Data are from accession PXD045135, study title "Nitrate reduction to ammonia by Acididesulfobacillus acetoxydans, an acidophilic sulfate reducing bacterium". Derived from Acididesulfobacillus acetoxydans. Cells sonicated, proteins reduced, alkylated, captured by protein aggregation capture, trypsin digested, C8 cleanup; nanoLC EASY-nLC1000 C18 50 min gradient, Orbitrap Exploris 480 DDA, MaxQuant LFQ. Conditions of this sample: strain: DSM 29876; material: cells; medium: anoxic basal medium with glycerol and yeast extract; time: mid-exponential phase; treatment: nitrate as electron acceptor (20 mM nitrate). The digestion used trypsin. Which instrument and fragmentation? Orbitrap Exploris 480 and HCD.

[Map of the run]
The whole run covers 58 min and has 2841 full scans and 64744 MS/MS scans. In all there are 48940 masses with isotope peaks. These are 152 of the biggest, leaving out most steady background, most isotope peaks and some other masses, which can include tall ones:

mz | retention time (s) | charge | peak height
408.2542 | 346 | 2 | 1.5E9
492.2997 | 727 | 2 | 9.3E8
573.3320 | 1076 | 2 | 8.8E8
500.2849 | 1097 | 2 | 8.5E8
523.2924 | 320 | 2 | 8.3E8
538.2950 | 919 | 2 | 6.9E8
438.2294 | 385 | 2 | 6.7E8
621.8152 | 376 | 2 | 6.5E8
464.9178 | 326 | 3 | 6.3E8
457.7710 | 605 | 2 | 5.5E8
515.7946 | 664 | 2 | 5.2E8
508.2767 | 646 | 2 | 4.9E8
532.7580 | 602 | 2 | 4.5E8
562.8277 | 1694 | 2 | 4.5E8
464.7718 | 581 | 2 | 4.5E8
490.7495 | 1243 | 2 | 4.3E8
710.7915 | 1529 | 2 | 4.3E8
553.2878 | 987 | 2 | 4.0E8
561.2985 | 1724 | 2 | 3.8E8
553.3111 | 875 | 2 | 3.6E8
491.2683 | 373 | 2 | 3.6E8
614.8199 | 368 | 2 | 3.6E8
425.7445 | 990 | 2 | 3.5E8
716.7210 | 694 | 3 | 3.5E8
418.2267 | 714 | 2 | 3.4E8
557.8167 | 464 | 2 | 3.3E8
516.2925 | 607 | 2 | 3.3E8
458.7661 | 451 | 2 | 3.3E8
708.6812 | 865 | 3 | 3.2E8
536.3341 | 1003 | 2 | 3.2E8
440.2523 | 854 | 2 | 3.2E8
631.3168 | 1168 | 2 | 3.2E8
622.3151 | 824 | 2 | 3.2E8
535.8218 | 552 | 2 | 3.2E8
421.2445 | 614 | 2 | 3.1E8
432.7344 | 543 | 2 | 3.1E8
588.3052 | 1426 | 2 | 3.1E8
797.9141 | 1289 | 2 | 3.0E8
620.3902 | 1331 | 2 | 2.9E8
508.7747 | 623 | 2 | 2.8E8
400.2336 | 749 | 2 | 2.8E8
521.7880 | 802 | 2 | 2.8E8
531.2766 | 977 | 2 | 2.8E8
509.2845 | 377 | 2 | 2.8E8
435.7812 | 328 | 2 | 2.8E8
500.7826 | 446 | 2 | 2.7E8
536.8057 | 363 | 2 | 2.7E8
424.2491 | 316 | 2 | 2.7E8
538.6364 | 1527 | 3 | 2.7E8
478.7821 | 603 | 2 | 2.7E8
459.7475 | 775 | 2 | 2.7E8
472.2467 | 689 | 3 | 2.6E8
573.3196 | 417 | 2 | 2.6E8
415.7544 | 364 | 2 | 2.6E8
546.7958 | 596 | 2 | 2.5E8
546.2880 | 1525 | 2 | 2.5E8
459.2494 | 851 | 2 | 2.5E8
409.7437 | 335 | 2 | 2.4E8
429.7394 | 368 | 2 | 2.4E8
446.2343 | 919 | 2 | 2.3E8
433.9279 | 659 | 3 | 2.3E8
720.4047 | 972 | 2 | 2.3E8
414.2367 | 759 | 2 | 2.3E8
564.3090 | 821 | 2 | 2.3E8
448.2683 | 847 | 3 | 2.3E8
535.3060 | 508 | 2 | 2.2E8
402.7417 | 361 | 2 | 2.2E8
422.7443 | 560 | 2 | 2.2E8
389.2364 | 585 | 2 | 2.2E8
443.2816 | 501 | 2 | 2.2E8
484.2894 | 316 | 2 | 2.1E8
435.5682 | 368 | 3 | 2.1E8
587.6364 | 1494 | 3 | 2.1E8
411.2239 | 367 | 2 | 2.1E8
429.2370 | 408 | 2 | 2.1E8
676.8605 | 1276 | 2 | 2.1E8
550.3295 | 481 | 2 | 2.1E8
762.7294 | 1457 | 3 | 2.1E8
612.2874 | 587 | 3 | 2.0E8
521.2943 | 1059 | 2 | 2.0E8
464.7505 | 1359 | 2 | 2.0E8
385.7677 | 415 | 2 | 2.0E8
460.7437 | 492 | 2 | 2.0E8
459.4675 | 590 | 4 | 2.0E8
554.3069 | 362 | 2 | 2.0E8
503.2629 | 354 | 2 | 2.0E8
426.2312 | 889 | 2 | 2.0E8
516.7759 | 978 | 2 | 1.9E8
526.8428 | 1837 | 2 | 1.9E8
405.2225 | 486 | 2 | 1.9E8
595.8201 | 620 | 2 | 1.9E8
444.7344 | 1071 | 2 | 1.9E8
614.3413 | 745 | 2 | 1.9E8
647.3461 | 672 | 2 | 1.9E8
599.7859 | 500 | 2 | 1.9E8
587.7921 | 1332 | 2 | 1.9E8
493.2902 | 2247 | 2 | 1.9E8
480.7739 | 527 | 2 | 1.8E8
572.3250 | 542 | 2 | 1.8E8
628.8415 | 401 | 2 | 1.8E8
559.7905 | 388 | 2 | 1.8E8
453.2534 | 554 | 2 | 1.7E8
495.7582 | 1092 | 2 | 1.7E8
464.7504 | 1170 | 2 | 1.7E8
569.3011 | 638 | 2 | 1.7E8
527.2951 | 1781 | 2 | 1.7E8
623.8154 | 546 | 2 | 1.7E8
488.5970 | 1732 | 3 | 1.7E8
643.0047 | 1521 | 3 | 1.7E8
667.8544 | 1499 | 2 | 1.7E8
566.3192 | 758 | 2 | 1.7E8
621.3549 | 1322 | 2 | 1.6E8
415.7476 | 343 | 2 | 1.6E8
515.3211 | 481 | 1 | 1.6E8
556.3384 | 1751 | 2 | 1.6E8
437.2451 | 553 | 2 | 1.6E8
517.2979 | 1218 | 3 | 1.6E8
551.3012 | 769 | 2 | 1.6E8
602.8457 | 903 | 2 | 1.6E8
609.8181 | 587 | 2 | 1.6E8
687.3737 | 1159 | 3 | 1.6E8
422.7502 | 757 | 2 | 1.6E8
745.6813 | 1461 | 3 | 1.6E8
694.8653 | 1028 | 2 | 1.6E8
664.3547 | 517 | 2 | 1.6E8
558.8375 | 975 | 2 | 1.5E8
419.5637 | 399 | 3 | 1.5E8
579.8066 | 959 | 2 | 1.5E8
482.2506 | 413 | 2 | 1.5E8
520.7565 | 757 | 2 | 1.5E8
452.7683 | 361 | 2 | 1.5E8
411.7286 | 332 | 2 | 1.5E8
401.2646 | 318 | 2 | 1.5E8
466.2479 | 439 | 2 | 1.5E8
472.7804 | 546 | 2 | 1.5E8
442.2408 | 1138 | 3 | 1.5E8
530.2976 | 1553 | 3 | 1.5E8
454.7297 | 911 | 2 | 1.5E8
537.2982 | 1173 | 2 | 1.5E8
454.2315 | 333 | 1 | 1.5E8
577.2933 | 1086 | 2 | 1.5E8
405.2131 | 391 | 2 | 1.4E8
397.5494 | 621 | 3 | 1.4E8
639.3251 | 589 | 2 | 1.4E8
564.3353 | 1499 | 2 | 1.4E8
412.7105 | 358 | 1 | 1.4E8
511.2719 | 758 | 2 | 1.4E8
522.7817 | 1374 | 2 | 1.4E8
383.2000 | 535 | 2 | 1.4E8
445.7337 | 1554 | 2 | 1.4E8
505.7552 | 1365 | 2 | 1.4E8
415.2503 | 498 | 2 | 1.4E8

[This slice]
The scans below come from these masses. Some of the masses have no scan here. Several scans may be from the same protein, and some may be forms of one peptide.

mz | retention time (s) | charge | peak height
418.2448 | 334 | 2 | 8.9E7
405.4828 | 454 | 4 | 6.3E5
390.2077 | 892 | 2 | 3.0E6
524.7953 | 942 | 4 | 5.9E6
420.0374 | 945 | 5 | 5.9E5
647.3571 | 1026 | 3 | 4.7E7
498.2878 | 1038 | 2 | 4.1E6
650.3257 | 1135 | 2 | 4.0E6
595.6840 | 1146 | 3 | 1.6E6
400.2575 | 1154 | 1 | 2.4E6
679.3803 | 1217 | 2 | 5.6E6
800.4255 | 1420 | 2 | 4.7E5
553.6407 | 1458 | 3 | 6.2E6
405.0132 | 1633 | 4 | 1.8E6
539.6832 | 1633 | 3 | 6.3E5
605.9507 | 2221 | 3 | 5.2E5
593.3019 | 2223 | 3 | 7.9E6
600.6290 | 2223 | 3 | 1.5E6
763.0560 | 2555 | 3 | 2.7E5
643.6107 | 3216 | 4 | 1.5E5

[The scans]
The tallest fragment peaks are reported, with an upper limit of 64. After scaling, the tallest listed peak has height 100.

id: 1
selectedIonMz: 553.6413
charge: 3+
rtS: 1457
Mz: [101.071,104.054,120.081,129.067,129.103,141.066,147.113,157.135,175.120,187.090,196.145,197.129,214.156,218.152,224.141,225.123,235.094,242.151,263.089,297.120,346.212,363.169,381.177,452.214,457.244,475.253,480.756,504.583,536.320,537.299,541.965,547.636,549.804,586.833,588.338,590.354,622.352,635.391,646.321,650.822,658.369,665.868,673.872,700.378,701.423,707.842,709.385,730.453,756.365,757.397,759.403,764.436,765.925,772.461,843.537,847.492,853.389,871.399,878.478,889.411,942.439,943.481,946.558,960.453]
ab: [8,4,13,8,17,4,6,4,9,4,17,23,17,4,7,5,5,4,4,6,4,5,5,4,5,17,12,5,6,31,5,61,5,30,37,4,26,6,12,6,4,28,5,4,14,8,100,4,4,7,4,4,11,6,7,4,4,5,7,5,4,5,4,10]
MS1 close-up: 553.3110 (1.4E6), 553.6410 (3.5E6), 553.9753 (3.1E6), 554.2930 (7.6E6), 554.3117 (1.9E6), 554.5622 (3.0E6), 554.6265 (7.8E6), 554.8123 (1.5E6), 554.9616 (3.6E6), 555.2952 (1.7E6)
Fragment assignments:
  101.071 a1
  175.120 y1
  214.156 a2
  224.141 b2-H2O
  225.123 b2-NH3
  242.151 b2
  480.756 y7²⁺
  537.299 y8²⁺
  547.636 precursor-H2O³⁺
  586.833 y9²⁺
  622.352 y10²⁺
  665.868 y11²⁺
  700.378 y12-H2O²⁺
  709.385 y12²⁺
  757.397 y6-NH3
  765.925 y13²⁺
  943.481 y7-NH3
Candidate peptides:
- QLSSAVLWEQSVRR (99%)
Probable co-eluting peptide: EGQPKDFSAIIEQAK, charge 3, m/z 554.29; its peaks: y1 147.113, y2 218.152, y3 346.212, y4 475.253, y5 588.338, y6 701.423, y7 772.461, b8 889.411, b9 960.453

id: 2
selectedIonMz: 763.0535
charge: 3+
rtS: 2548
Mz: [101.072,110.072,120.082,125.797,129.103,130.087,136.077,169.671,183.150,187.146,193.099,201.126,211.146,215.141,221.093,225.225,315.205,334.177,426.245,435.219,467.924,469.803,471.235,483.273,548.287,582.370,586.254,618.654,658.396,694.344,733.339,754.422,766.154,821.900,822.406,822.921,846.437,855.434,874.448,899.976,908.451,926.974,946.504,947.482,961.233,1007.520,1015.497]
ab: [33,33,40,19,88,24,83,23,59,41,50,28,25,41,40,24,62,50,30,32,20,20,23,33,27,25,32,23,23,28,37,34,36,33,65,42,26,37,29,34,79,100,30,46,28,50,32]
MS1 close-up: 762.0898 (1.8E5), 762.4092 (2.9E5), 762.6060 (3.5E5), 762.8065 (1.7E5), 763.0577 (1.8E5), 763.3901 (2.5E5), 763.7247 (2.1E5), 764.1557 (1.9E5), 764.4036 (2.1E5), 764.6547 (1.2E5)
Fragment assignments:
  120.082 immonium F
  129.103 y1-H2O
  130.087 y1-NH3
  136.077 immonium Y
  193.099 a2
  221.093 b2
  334.177 b3
  586.254 internal-PIMED
  821.900 y15²⁺
  822.406 y15²⁺+i
  908.451 y9
  926.974 y17²⁺
  1007.520 y10
Candidate peptides:
- GYLTPIMEDFIVGEGKDFAGK (90%)

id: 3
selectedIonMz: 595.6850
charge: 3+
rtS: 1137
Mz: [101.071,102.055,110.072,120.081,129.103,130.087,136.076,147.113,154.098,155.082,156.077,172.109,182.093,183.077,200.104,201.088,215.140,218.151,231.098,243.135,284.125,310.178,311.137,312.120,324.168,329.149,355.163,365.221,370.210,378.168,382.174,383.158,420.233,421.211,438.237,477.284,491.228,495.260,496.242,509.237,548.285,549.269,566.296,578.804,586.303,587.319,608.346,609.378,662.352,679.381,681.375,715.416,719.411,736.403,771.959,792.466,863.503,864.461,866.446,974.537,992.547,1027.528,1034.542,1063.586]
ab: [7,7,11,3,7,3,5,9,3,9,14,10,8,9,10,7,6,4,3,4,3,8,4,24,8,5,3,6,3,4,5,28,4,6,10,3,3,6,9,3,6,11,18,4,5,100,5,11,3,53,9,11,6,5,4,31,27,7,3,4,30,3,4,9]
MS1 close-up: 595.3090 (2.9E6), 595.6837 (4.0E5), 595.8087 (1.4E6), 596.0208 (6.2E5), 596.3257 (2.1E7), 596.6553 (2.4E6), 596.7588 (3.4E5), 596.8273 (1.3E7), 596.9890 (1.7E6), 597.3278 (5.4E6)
Fragment assignments:
  102.055 a1
  129.103 y1-H2O
  130.087 y1-NH3
  136.076 immonium Y
  147.113 y1
  215.140 a2
  243.135 b2
  477.284 y12³⁺
  609.378 y10²⁺
  715.416 y12²⁺
  771.959 y13²⁺
Candidate peptides:
- EILPDPIYKNRVVTK (90%)
Probable co-eluting peptide: QAEALLQQYK, charge 2, m/z 596.33; its peaks: b2 200.104, y2 310.178, b3 329.149, y3 438.237, y4 566.296, y5 679.381, y6 792.466, y7 863.503, y8 992.547, y9 1063.586

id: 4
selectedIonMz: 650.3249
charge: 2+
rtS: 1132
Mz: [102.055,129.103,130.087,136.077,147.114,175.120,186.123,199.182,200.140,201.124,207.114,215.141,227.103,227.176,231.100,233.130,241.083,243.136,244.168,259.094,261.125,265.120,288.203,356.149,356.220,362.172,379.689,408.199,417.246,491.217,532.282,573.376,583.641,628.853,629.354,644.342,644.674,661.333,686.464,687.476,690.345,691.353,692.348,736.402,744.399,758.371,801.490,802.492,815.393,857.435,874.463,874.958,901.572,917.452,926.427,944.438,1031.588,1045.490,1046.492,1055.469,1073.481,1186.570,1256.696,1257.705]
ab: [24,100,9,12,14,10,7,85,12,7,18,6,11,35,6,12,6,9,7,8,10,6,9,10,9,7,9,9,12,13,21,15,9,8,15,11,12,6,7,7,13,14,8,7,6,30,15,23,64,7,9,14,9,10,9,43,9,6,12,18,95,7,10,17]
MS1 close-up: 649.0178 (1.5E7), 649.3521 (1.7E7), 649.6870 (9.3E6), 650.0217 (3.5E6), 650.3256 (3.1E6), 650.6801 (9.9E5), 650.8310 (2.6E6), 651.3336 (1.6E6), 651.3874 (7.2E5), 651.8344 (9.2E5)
Fragment assignments:
  102.055 immonium E
  175.120 y1
  199.182 a2
  215.141 internal-IE-CO
  227.103 internal-PE
  227.176 b2
  231.100 internal-EE-CO
  241.083 internal-EE-H2O
  243.136 internal-IE
  259.094 internal-EE
  288.203 y2
  356.220 b3
  379.689 y6²⁺
  408.199 y7²⁺
  417.246 y3
  758.371 y6
  815.393 y7
  926.427 y8-H2O
  944.438 y8
  1055.469 y9-H2O
  1073.481 y9
  1186.570 y10
Candidate peptides:
- LIEEGPEDELR (99%)
Probable co-eluting peptide: KAPYTEPEEVDIANKIK, charge 3, m/z 649.02; its peaks: y1 147.114, b2 200.140, y5 573.376, y6 686.464, b6 690.345, y7 801.490, b9 1045.490

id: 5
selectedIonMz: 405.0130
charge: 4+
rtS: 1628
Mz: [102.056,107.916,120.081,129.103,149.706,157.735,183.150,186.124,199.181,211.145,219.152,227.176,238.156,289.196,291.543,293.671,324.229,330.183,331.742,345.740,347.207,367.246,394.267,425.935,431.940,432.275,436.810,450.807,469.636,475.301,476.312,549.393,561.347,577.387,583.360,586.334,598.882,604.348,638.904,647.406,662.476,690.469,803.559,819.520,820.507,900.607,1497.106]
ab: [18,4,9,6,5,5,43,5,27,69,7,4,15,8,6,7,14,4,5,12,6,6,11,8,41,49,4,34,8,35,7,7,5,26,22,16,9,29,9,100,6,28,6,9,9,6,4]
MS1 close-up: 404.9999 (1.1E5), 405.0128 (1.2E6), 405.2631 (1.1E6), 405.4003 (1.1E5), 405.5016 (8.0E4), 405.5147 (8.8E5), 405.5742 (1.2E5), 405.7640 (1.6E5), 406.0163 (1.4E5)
Fragment assignments:
  102.056 immonium E
  129.103 y1-H2O
  183.150 a2
  199.181 internal-LI-CO
  211.145 b2
  227.176 internal-LI
  238.156 y4²⁺
  293.671 y5-H2O²⁺
  324.229 b3
  345.740 b6²⁺
  367.246 internal-PLR
  394.267 b7²⁺
  431.940 y11³⁺
  432.275 y11³⁺+i
  450.807 b8²⁺
  469.636 y12³⁺
  475.301 y4
  577.387 internal-PLRPL
  586.334 y5-H2O
  598.882 y10²⁺
  604.348 y5
  647.406 y11²⁺
  662.476 a6
  690.469 b6
  900.607 b8
Candidate peptides:
- PLIPLRPLLEATRK (98%)

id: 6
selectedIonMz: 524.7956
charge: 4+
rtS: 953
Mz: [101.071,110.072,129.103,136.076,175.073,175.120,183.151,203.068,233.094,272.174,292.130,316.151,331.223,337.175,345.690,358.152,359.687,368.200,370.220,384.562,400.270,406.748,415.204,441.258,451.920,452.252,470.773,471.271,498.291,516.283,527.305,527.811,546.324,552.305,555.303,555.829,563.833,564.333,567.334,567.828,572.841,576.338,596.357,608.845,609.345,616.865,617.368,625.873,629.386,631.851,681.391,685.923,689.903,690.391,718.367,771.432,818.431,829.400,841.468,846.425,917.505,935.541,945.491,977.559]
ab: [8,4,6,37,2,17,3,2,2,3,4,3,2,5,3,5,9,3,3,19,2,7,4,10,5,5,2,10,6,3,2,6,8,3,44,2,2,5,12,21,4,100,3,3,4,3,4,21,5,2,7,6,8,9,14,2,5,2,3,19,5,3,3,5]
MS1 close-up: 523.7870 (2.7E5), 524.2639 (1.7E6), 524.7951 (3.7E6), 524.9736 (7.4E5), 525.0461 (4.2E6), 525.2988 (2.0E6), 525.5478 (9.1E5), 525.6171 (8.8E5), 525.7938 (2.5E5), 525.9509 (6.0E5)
Fragment assignments:
  101.071 immonium Q
  136.076 immonium Y
  175.120 y1
  292.130 internal-YQ
  331.223 y2
  359.687 b7²⁺
  370.220 b4
  384.562 y9³⁺
  406.748 y6²⁺
  415.204 b8-NH3²⁺
  441.258 b5
  471.271 y7²⁺
  527.305 a6
  527.811 y8²⁺
  555.303 b6
  567.334 y9-H2O²⁺
  567.828 y9-NH3²⁺
  576.338 y9²⁺
  616.865 y10-H2O²⁺
  617.368 y10-H2O²⁺+i
  625.873 y10²⁺
  681.391 y11-NH3²⁺
  689.903 y11²⁺
  718.367 b7
  771.432 y12²⁺
  818.431 a8
  829.400 b8-NH3
  846.425 b8
  917.505 a9
  945.491 b9
Candidate peptides:
- RVGGANYQVPIEVRPERR (99%)

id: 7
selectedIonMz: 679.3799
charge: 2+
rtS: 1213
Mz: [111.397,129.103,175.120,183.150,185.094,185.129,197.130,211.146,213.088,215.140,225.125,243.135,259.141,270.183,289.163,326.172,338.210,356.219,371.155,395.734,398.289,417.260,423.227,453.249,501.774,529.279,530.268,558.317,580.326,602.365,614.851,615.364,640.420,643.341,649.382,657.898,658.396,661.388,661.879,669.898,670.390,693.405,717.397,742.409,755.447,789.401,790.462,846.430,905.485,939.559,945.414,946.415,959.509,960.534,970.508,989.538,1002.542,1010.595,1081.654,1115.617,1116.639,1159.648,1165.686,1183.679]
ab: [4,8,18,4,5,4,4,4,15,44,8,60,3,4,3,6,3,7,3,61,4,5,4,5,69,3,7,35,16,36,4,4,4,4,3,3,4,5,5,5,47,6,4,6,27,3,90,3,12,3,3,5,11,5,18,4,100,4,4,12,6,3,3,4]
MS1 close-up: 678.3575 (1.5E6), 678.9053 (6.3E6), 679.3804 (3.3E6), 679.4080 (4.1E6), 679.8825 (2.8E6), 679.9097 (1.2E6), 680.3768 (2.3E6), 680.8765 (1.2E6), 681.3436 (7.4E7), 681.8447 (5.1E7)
Compared with scan 3, this peptide measures about 427.29 Da lighter. Shared peaks include that scan's b2. Shifted by that mass, divided by the ion's charge: that scan's y10²⁺ to 395.734 (y6²⁺ here), y12²⁺ to 501.774 (y8²⁺ here), y13²⁺ to 558.317 (y9²⁺ here).
Fragment assignments:
  175.120 y1
  183.150 internal-LP-CO
  185.094 internal-PD-CO
  211.146 internal-LP
  213.088 internal-PD
  215.140 a2
  225.125 b2-H2O
  243.135 b2
  289.163 y2
  326.172 internal-LPD
  338.210 b3-H2O
  356.219 b3
  395.734 y6²⁺
  417.260 y3
  423.227 internal-LPDP
  453.249 y7²⁺
  501.774 y8²⁺
  558.317 y9²⁺
  580.326 y4
  693.405 y5
  790.462 y6
  905.485 y7
  1002.542 y8
  1115.617 y9
Candidate peptides:
- EILPDPIYKNR (99%)
Probable co-eluting peptide: KLRIEDALAATR, charge 2, m/z 678.91; its peaks: b3 398.289, y6 602.365, b5 640.420, y7 717.397, b6 755.447

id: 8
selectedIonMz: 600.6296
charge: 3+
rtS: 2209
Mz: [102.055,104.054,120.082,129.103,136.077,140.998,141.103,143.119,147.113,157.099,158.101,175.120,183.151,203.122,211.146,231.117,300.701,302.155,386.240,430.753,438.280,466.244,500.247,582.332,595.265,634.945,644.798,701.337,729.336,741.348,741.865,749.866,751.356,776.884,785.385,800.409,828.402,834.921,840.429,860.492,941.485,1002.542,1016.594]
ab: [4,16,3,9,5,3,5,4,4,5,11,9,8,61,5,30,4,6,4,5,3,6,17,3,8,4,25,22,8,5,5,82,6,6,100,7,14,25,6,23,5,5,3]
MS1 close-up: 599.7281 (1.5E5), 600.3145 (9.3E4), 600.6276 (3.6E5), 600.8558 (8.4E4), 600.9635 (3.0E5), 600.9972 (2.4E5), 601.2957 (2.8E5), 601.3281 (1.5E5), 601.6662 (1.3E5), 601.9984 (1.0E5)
Fragment assignments:
  102.055 immonium E
  104.054 immonium M
  136.077 immonium Y
  175.120 y1
  183.151 internal-PI-CO
  203.122 a2
  211.146 internal-PI
  231.117 b2
  302.155 b3
  466.244 y4
  500.247 y13³⁺
  595.265 y10²⁺
  644.798 y11²⁺
  701.337 y12²⁺
  741.348 y13-NH3²⁺
  749.866 y13²⁺
  785.385 y14²⁺
  834.921 y15²⁺
Candidate peptides:
- MVAPIVEELSNEYAGR, carrying a sodium ion in place of a proton (+21.982 Da) at an undetermined site (90%)

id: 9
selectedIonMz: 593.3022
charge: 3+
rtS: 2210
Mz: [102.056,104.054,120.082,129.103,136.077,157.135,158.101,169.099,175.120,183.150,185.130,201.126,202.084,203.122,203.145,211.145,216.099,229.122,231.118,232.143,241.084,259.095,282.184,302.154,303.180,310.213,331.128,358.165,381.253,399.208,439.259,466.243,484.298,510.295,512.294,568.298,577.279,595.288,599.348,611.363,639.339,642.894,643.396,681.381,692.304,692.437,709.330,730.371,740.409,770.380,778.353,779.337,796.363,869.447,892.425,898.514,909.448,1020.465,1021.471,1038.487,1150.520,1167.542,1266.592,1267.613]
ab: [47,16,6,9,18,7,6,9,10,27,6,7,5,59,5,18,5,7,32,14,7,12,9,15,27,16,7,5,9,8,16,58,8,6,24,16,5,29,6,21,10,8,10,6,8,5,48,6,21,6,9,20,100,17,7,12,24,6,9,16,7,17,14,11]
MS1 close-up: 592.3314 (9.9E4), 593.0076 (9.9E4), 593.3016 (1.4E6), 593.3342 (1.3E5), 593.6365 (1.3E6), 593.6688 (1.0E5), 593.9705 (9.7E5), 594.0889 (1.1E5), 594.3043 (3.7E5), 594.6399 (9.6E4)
Against scan 8, the neutral mass is about 21.98 Da lighter. Recurring here: scan 8's b2, b3, y1 and y4.
Fragment assignments:
  102.056 immonium E
  104.054 immonium M
  136.077 immonium Y
  169.099 internal-AP
  175.120 y1
  183.150 internal-PI-CO
  201.126 internal-LS
  202.084 internal-SN
  203.122 a2
  211.145 internal-PI
  229.122 internal-VE
  231.118 b2
  232.143 y2
  241.084 internal-EE-H2O
  259.095 internal-EE
  282.184 internal-API
  302.154 b3
  303.180 y3
  310.213 internal-PIV
  331.128 internal-SNE
  358.165 internal-VEE
  381.253 internal-VAPI
  399.208 b4
  439.259 internal-PIVE
  466.243 y4
  484.298 a5
  512.294 b5
  568.298 internal-PIVEE
  577.279 y5-H2O
  595.288 y5
  611.363 b6
  681.381 internal-PIVEEL
  692.304 y6-NH3
  709.330 y6
  730.371 y13-NH3²⁺
  740.409 b7
  778.353 y7-H2O
  779.337 y7-NH3
  796.363 y7
  869.447 b8
  892.425 y8-NH3
  909.448 y8
  1021.471 y9-NH3
  1038.487 y9
  1150.520 y10-NH3
  1167.542 y10
  1266.592 y11
Candidate peptides:
- MVAPIVEELSNEYAGR (99%)

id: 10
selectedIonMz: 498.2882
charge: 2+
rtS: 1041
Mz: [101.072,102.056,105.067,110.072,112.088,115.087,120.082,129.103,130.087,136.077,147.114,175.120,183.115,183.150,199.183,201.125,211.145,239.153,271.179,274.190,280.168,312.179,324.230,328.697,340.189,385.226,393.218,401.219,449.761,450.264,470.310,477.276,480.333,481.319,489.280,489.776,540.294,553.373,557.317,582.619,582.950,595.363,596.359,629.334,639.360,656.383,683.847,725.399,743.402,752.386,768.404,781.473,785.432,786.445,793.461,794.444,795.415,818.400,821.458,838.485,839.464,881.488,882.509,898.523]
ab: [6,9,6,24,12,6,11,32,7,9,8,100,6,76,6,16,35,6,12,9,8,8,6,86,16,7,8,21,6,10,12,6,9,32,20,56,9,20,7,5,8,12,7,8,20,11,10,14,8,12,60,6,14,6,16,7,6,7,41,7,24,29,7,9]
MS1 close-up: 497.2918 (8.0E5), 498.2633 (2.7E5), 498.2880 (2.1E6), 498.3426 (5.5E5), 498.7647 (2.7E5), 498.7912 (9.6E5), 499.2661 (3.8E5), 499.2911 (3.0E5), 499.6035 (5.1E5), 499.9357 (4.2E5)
Fragment assignments:
  102.056 immonium E
  112.088 immonium R-NH3
  175.120 y1
  183.150 a2
  211.145 b2
  328.697 y5²⁺
  340.189 b3
  393.218 y6²⁺
  401.219 y3
  449.761 y7²⁺
  489.280 precursor-H2O²⁺
  489.776 precursor-NH3²⁺
  540.294 y4-NH3
  557.317 y4
  595.363 b5
  639.360 y5-NH3
  656.383 y5
  768.404 y6-NH3
  785.432 y6
  793.461 a7
  821.458 b7
  881.488 y7-NH3
  898.523 y7
Candidate peptides:
- PIEVRPER (99%)

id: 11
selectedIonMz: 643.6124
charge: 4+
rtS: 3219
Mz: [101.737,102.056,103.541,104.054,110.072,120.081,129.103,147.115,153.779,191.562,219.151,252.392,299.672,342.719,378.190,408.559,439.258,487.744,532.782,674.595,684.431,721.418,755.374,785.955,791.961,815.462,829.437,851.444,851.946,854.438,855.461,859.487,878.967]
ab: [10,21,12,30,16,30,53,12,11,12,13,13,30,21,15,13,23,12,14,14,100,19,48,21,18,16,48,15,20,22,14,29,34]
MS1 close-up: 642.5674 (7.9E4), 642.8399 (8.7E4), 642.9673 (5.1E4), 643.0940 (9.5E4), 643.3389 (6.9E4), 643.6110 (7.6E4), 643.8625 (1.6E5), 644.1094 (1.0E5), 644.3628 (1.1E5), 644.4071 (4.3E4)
Fragment assignments:
  102.056 immonium E
  104.054 immonium M
  120.081 immonium F
  129.103 y1-H2O
  147.115 y1
  342.719 y6²⁺
  378.190 b7²⁺
  439.258 internal-PVLE
  684.431 y6
  721.418 y13²⁺
  755.374 b7
  785.955 y14²⁺
  815.462 y7
  829.437 b15²⁺
  854.438 b8
  859.487 y15²⁺
  878.967 b16²⁺
Candidate peptides:
- TGRDPVEVFETALKNVMPVLEVK (90%)

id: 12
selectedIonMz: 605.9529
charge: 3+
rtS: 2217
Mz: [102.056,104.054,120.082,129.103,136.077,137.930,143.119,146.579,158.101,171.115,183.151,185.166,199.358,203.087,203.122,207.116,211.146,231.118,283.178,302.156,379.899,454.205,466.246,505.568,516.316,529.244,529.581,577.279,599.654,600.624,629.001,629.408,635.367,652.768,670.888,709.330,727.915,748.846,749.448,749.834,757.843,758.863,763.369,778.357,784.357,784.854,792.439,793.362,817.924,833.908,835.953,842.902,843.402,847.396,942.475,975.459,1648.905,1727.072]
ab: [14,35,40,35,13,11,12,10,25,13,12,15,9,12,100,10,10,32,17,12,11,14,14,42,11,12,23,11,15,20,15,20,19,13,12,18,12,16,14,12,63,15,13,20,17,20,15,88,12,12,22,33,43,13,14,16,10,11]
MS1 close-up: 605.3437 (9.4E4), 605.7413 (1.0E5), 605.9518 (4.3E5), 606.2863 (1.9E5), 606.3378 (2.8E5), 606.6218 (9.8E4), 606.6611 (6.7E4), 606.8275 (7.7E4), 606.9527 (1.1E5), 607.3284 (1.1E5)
Fragment assignments:
  102.056 immonium E
  104.054 immonium M
  136.077 immonium Y
  143.119 internal-VA-CO
  171.115 internal-VA
  183.151 internal-PI-CO
  203.122 a2
  211.146 internal-PI
  231.118 b2
  302.156 b3
  466.246 y4
  505.568 y13³⁺
  529.244 y14³⁺
  529.581 y14³⁺+i
  577.279 y5-H2O
  652.768 y11²⁺
  709.330 y6
  748.846 y13-H2O²⁺
  757.843 y13²⁺
  778.357 b7
  784.357 y14-H2O²⁺
  784.854 y14-NH3²⁺
  793.362 y14²⁺
  833.908 y15-H2O²⁺
  842.902 y15²⁺
  843.402 y15²⁺+i
Candidate peptides:
- MVAPIVEELSNEYAGR + a potassium ion in place of a proton (+37.956 Da) (site open) (40%)
- something unlisted (60%)

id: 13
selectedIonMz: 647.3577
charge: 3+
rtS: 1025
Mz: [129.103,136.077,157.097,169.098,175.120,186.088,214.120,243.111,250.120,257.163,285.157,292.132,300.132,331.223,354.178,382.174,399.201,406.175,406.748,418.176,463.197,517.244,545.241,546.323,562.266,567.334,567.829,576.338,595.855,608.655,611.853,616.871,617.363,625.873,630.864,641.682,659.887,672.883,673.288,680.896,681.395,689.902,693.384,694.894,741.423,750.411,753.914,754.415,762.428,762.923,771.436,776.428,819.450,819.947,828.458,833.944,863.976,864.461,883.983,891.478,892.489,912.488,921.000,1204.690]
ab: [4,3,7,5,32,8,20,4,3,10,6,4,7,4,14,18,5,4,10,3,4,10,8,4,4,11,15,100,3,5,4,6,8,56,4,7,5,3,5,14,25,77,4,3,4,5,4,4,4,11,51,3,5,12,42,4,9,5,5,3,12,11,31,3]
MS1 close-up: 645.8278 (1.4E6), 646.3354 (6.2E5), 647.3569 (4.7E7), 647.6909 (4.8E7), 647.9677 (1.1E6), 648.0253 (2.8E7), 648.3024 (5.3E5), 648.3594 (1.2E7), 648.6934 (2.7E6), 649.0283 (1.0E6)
Against scan 6, this peptide measures about 156.10 Da lighter. Recurring here: scan 6's y1, y2, y6²⁺, y9²⁺, y10²⁺, y11²⁺ and y12²⁺. Moved by the same mass: that scan's b4 to 214.120 (b3 here), b5 to 285.157 (b4 here), b6 to 399.201 (b5 here), b7 to 562.266 (b6 here).
Fragment assignments:
  129.103 a2
  136.077 immonium Y
  157.097 b2
  175.120 y1
  186.088 internal-AN
  214.120 b3
  243.111 internal-GAN
  257.163 a4
  285.157 b4
  292.132 internal-YQ
  300.132 internal-GGAN
  331.223 y2
  382.174 b5-NH3
  399.201 b5
  406.175 internal-NYQ
  406.748 y6²⁺
  545.241 b6-NH3
  562.266 b6
  567.334 y9-H2O²⁺
  567.829 y9-NH3²⁺
  576.338 y9²⁺
  616.871 y10-H2O²⁺
  617.363 y10-NH3²⁺
  625.873 y10²⁺
  641.682 precursor-NH3³⁺
  680.896 y11-H2O²⁺
  681.395 y11-NH3²⁺
  689.902 y11²⁺
  762.428 y12-H2O²⁺
  762.923 y12-NH3²⁺
  771.436 y12²⁺
  819.450 y13-H2O²⁺
  819.947 y13-NH3²⁺
  828.458 y13²⁺
  863.976 y14²⁺
  892.489 y15²⁺
  912.488 y16-NH3²⁺
  921.000 y16²⁺
Candidate peptides:
- VGGANYQVPIEVRPERR (99%)

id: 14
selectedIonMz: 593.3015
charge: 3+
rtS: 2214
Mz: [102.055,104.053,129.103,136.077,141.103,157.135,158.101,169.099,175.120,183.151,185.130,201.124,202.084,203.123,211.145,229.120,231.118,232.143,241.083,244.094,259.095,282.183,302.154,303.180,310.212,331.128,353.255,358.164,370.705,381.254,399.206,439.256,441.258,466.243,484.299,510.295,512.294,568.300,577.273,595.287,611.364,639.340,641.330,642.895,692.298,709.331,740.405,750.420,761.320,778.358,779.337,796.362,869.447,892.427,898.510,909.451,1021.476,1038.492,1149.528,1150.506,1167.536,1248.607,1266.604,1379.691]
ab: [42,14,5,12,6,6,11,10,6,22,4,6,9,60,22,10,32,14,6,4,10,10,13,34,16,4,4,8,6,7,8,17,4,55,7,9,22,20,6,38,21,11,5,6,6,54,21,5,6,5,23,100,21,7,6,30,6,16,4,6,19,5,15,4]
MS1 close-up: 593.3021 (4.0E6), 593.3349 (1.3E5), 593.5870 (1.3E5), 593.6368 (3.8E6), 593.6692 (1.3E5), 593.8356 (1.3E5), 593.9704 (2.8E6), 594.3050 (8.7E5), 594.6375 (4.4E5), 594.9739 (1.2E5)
The same precursor as scan 9 and at about the same time. The peaks in common include that scan's y4, y5, y6, y7, y8, y9, y10 and y11.
Fragment assignments:
  102.055 immonium E
  104.053 immonium M
  136.077 immonium Y
  141.103 internal-AP-CO
  169.099 internal-AP
  175.120 y1
  183.151 internal-PI-CO
  201.124 internal-LS
  202.084 internal-SN
  203.123 a2
  211.145 internal-PI
  229.120 internal-VE
  231.118 b2
  232.143 y2
  241.083 internal-EE-H2O
  244.094 internal-NE
  259.095 internal-EE
  282.183 internal-API
  302.154 b3
  303.180 y3
  310.212 internal-PIV
  331.128 internal-SNE
  358.164 internal-VEE
  381.254 internal-VAPI
  399.206 b4
  439.256 internal-PIVE
  466.243 y4
  484.299 a5
  512.294 b5
  568.300 internal-PIVEE
  577.273 y5-H2O
  595.287 y5
  611.364 b6
  692.298 y6-NH3
  709.331 y6
  740.405 b7
  778.358 y7-H2O
  779.337 y7-NH3
  796.362 y7
  869.447 b8
  892.427 y8-NH3
  909.451 y8
  1021.476 y9-NH3
  1038.492 y9
  1149.528 y10-H2O
  1150.506 y10-NH3
  1167.536 y10
  1248.607 y11-H2O
  1266.604 y11
  1379.691 y12
Candidate peptides:
- MVAPIVEELSNEYAGR (99%)

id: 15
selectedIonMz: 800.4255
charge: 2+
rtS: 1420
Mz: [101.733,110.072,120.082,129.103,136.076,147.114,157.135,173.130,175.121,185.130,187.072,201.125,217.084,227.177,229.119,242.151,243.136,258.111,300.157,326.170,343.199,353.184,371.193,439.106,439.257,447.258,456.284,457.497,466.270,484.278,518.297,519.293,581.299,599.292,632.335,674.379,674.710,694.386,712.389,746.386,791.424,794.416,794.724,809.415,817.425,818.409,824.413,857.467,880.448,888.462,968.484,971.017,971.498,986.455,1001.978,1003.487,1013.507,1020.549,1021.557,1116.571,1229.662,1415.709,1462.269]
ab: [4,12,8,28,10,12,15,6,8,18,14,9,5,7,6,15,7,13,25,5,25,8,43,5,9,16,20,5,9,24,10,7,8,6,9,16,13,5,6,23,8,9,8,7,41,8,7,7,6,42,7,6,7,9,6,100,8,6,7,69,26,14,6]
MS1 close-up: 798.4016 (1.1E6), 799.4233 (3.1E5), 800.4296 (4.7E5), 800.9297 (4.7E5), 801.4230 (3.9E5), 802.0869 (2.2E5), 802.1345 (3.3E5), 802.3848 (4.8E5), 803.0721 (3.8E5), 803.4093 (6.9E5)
Fragment assignments:
  129.103 y1-H2O
  147.114 y1
  157.135 a2
  185.130 b2
  187.072 internal-GE
  201.125 internal-LD-CO
  227.177 internal-LL
  229.119 internal-LD
  242.151 b3
  243.136 internal-EL
  258.111 internal-AGE
  300.157 internal-GEL
  343.199 a4
  353.184 b4-H2O
  371.193 b4
  447.258 y5
  456.284 a5
  466.270 b5-H2O
  484.278 b5
  518.297 y6
  632.335 y7
  694.386 b7-H2O
  712.389 b7
  746.386 y8
  791.424 precursor-H2O²⁺
  817.425 y9
  888.462 y10
  986.455 y11-NH3
  1003.487 y11
  1116.571 y12
  1229.662 y13
  1415.709 y15
Candidate peptides:
- LAGELLDAANNAGGSVK (99%)

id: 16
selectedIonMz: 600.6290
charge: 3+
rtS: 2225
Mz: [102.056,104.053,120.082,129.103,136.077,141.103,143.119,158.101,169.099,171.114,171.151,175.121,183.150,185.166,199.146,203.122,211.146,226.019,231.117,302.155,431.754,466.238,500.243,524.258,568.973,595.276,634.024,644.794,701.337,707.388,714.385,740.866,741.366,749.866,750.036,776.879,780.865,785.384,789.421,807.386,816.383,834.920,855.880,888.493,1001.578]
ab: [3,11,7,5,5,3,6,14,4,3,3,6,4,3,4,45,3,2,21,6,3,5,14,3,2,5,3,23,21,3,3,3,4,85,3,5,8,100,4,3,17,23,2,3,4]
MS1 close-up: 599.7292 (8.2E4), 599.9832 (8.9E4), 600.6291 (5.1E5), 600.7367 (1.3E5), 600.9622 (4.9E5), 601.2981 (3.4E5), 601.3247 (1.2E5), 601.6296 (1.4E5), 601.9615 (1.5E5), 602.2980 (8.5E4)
Same precursor as scan 8 and at about the same time. The peaks in common include that scan's y1, y4, y11²⁺, y12²⁺, y13²⁺, y13³⁺, y14²⁺ and y15²⁺.
Fragment assignments:
  102.056 immonium E
  104.053 immonium M
  136.077 immonium Y
  141.103 internal-AP-CO
  143.119 internal-VA-CO
  169.099 internal-AP
  171.114 internal-VA
  175.121 y1
  183.150 internal-PI-CO
  203.122 a2
  211.146 internal-PI
  231.117 b2
  302.155 b3
  466.238 y4
  500.243 y13³⁺
  644.794 y11²⁺
  701.337 y12²⁺
  740.866 y13-H2O²⁺
  741.366 y13-H2O²⁺+i
  749.866 y13²⁺
  776.879 y14-NH3²⁺
  785.384 y14²⁺
  834.920 y15²⁺
Candidate peptides:
- MVAPIVEELSNEYAGR plus a sodium ion in place of a proton (+21.982 Da), site not determined (90%)

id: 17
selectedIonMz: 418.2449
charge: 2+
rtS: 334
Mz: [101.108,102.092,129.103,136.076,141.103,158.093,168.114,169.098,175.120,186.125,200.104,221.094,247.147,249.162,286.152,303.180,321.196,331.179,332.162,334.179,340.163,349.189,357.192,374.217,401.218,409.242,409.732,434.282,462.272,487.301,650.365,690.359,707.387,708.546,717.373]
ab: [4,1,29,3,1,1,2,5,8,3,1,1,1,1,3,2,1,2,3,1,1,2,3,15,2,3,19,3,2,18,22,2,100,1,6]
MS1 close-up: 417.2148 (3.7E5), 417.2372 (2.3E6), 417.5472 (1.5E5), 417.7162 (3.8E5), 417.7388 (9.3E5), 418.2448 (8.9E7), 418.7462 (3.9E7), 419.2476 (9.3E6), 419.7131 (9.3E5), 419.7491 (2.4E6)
Fragment assignments:
  101.108 a1
  136.076 immonium Y
  158.093 y1-NH3
  168.114 b2-H2O
  169.098 b2-NH3
  175.120 y1
  186.125 b2
  200.104 internal-AQ
  221.094 internal-GY
  286.152 y2-NH3
  303.180 y2
  321.196 a3
  331.179 b3-H2O
  332.162 b3-NH3
  334.179 internal-GYI
  349.189 b3
  357.192 y3-NH3
  374.217 y3
  409.242 precursor-H2O²⁺
  409.732 precursor-NH3²⁺
  462.272 b4
  487.301 y4
  650.365 y5
  690.359 y6-NH3
  707.387 y6
Candidate peptides:
- KGYIAQR (99%)

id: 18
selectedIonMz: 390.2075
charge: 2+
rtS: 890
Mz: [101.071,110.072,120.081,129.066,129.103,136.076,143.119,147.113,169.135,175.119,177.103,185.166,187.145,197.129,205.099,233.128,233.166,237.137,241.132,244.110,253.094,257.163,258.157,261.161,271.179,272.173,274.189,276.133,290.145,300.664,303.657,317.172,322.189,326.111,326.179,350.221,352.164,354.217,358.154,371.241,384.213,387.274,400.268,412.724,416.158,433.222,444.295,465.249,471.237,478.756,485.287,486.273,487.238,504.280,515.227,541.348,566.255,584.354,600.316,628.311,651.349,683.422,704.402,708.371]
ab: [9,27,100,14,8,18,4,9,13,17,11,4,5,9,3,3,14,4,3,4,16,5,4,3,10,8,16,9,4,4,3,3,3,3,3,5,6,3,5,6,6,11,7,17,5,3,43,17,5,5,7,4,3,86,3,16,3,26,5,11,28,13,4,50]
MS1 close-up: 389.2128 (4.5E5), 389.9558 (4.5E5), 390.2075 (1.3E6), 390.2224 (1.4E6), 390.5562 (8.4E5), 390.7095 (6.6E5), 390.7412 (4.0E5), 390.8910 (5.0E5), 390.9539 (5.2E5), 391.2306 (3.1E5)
Fragment assignments: no ion series assigned
Candidate peptides: unidentified
Part of the spectrum fits: IVHDYPGLVR, charge 3, m/z 390.22; its peaks: y1 175.119, y2 274.189, b3 350.221, y3 387.274, y4 444.295, b4 465.249, y5 541.348, b5 628.311

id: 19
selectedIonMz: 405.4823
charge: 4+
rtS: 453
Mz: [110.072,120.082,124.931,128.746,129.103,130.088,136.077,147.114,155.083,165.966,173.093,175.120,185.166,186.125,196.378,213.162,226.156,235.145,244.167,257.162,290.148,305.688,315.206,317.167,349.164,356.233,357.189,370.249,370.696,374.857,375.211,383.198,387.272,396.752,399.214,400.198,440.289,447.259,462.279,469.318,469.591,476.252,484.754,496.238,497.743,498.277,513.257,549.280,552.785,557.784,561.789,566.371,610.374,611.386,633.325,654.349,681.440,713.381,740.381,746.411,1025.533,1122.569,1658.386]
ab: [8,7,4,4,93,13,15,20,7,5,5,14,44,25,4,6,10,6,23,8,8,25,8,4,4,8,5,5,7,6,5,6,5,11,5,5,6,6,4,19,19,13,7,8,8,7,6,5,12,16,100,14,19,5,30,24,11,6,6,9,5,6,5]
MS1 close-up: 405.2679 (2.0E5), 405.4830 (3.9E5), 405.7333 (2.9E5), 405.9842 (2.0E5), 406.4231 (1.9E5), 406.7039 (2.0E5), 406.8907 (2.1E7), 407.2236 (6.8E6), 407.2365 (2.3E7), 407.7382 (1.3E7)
Fragment assignments:
  110.072 immonium H
  129.103 y1-H2O
  130.088 y1-NH3
  147.114 y1
  185.166 a2
  213.162 b2
  370.696 y7²⁺
  374.857 y11³⁺
  383.198 internal-PGLD
  400.198 internal-DRGA
  469.591 y14³⁺
  484.754 y9²⁺
  513.257 y10²⁺
  552.785 y11-H2O²⁺
  561.789 y11²⁺
  654.349 y13²⁺
  740.381 y7
  1025.533 y10
  1122.569 y11
Candidate peptides:
- VLVGKPGLDGHDRGAK (90%)
Probable co-eluting peptide: KAGIPVPK, charge 2, m/z 405.27; its peaks: y2 244.167, b3 257.162, b4 370.249, y4 440.289, b6 566.371

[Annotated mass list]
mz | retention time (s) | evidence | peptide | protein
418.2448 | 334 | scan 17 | KGYIAQR | rpsG
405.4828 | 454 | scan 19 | VLVGKPGLDGHDRGAK | Methylmalonyl-CoA mutase C-terminal domain protein (A0A8S0W7Y1)
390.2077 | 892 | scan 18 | no label | -
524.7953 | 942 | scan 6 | RVGGANYQVPIEVRPERR | rpsG
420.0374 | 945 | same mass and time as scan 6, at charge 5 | RVGGANYQVPIEVRPERR | rpsG
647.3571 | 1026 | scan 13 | VGGANYQVPIEVRPERR | rpsG
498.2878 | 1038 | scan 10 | PIEVRPER | rpsG
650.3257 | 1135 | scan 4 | LIEEGPEDELR | Malonyl CoA-acyl carrier protein transacylase (A0A8S0W501)
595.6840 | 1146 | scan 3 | EILPDPIYKNRVVTK | rpsG
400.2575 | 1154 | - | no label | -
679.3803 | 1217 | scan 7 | EILPDPIYKNR | rpsG
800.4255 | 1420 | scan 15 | LAGELLDAANNAGGSVK | rpsG
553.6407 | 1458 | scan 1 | QLSSAVLWEQSVRR | Malonyl CoA-acyl carrier protein transacylase (A0A8S0W501)
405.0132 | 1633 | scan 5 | PLIPLRPLLEATRK | Fructose-bisphosphate aldolase class-II (A0A8S0XD28)
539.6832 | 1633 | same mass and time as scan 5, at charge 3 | PLIPLRPLLEATRK | Fructose-bisphosphate aldolase class-II (A0A8S0XD28)
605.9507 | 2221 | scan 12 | MVAPIVEELSNEYAGR and a potassium ion in place of a proton (+37.956 Da), position not fixed by the fragments (only a guess) | Thioredoxin (A0A8S0WP64), if the peptide is right
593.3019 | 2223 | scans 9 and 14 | MVAPIVEELSNEYAGR | Thioredoxin (A0A8S0WP64)
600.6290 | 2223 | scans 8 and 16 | MVAPIVEELSNEYAGR, carrying a sodium ion in place of a proton (+21.982 Da) at an undetermined site | Thioredoxin (A0A8S0WP64)
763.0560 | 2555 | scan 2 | GYLTPIMEDFIVGEGKDFAGK | Fructose-bisphosphate aldolase class-II (A0A8S0XD28)
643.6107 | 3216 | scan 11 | TGRDPVEVFETALKNVMPVLEVK | rpsG

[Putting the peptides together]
- Scans 1 and 4: 2 peptides of Malonyl CoA-acyl carrier protein transacylase (DEACI_0863, A0A8S0W501). These scans cover residues 46-56 and 248-261 of its 312 residues.
- Scans 2 and 5: 2 peptides of Fructose-bisphosphate aldolase class-II (DEACI_3889, A0A8S0XD28). These scans cover residues 2-15 and 321-341 of its 396 residues.
- Scans 3, 6, 7, 10, 11, 13, 15 and 17: 8 peptides of Small ribosomal subunit protein uS7 (rpsG, A0A8S0XVA0). These scans cover residues 4-25, 54-76, 79-96 and 120-136 of its 156 residues.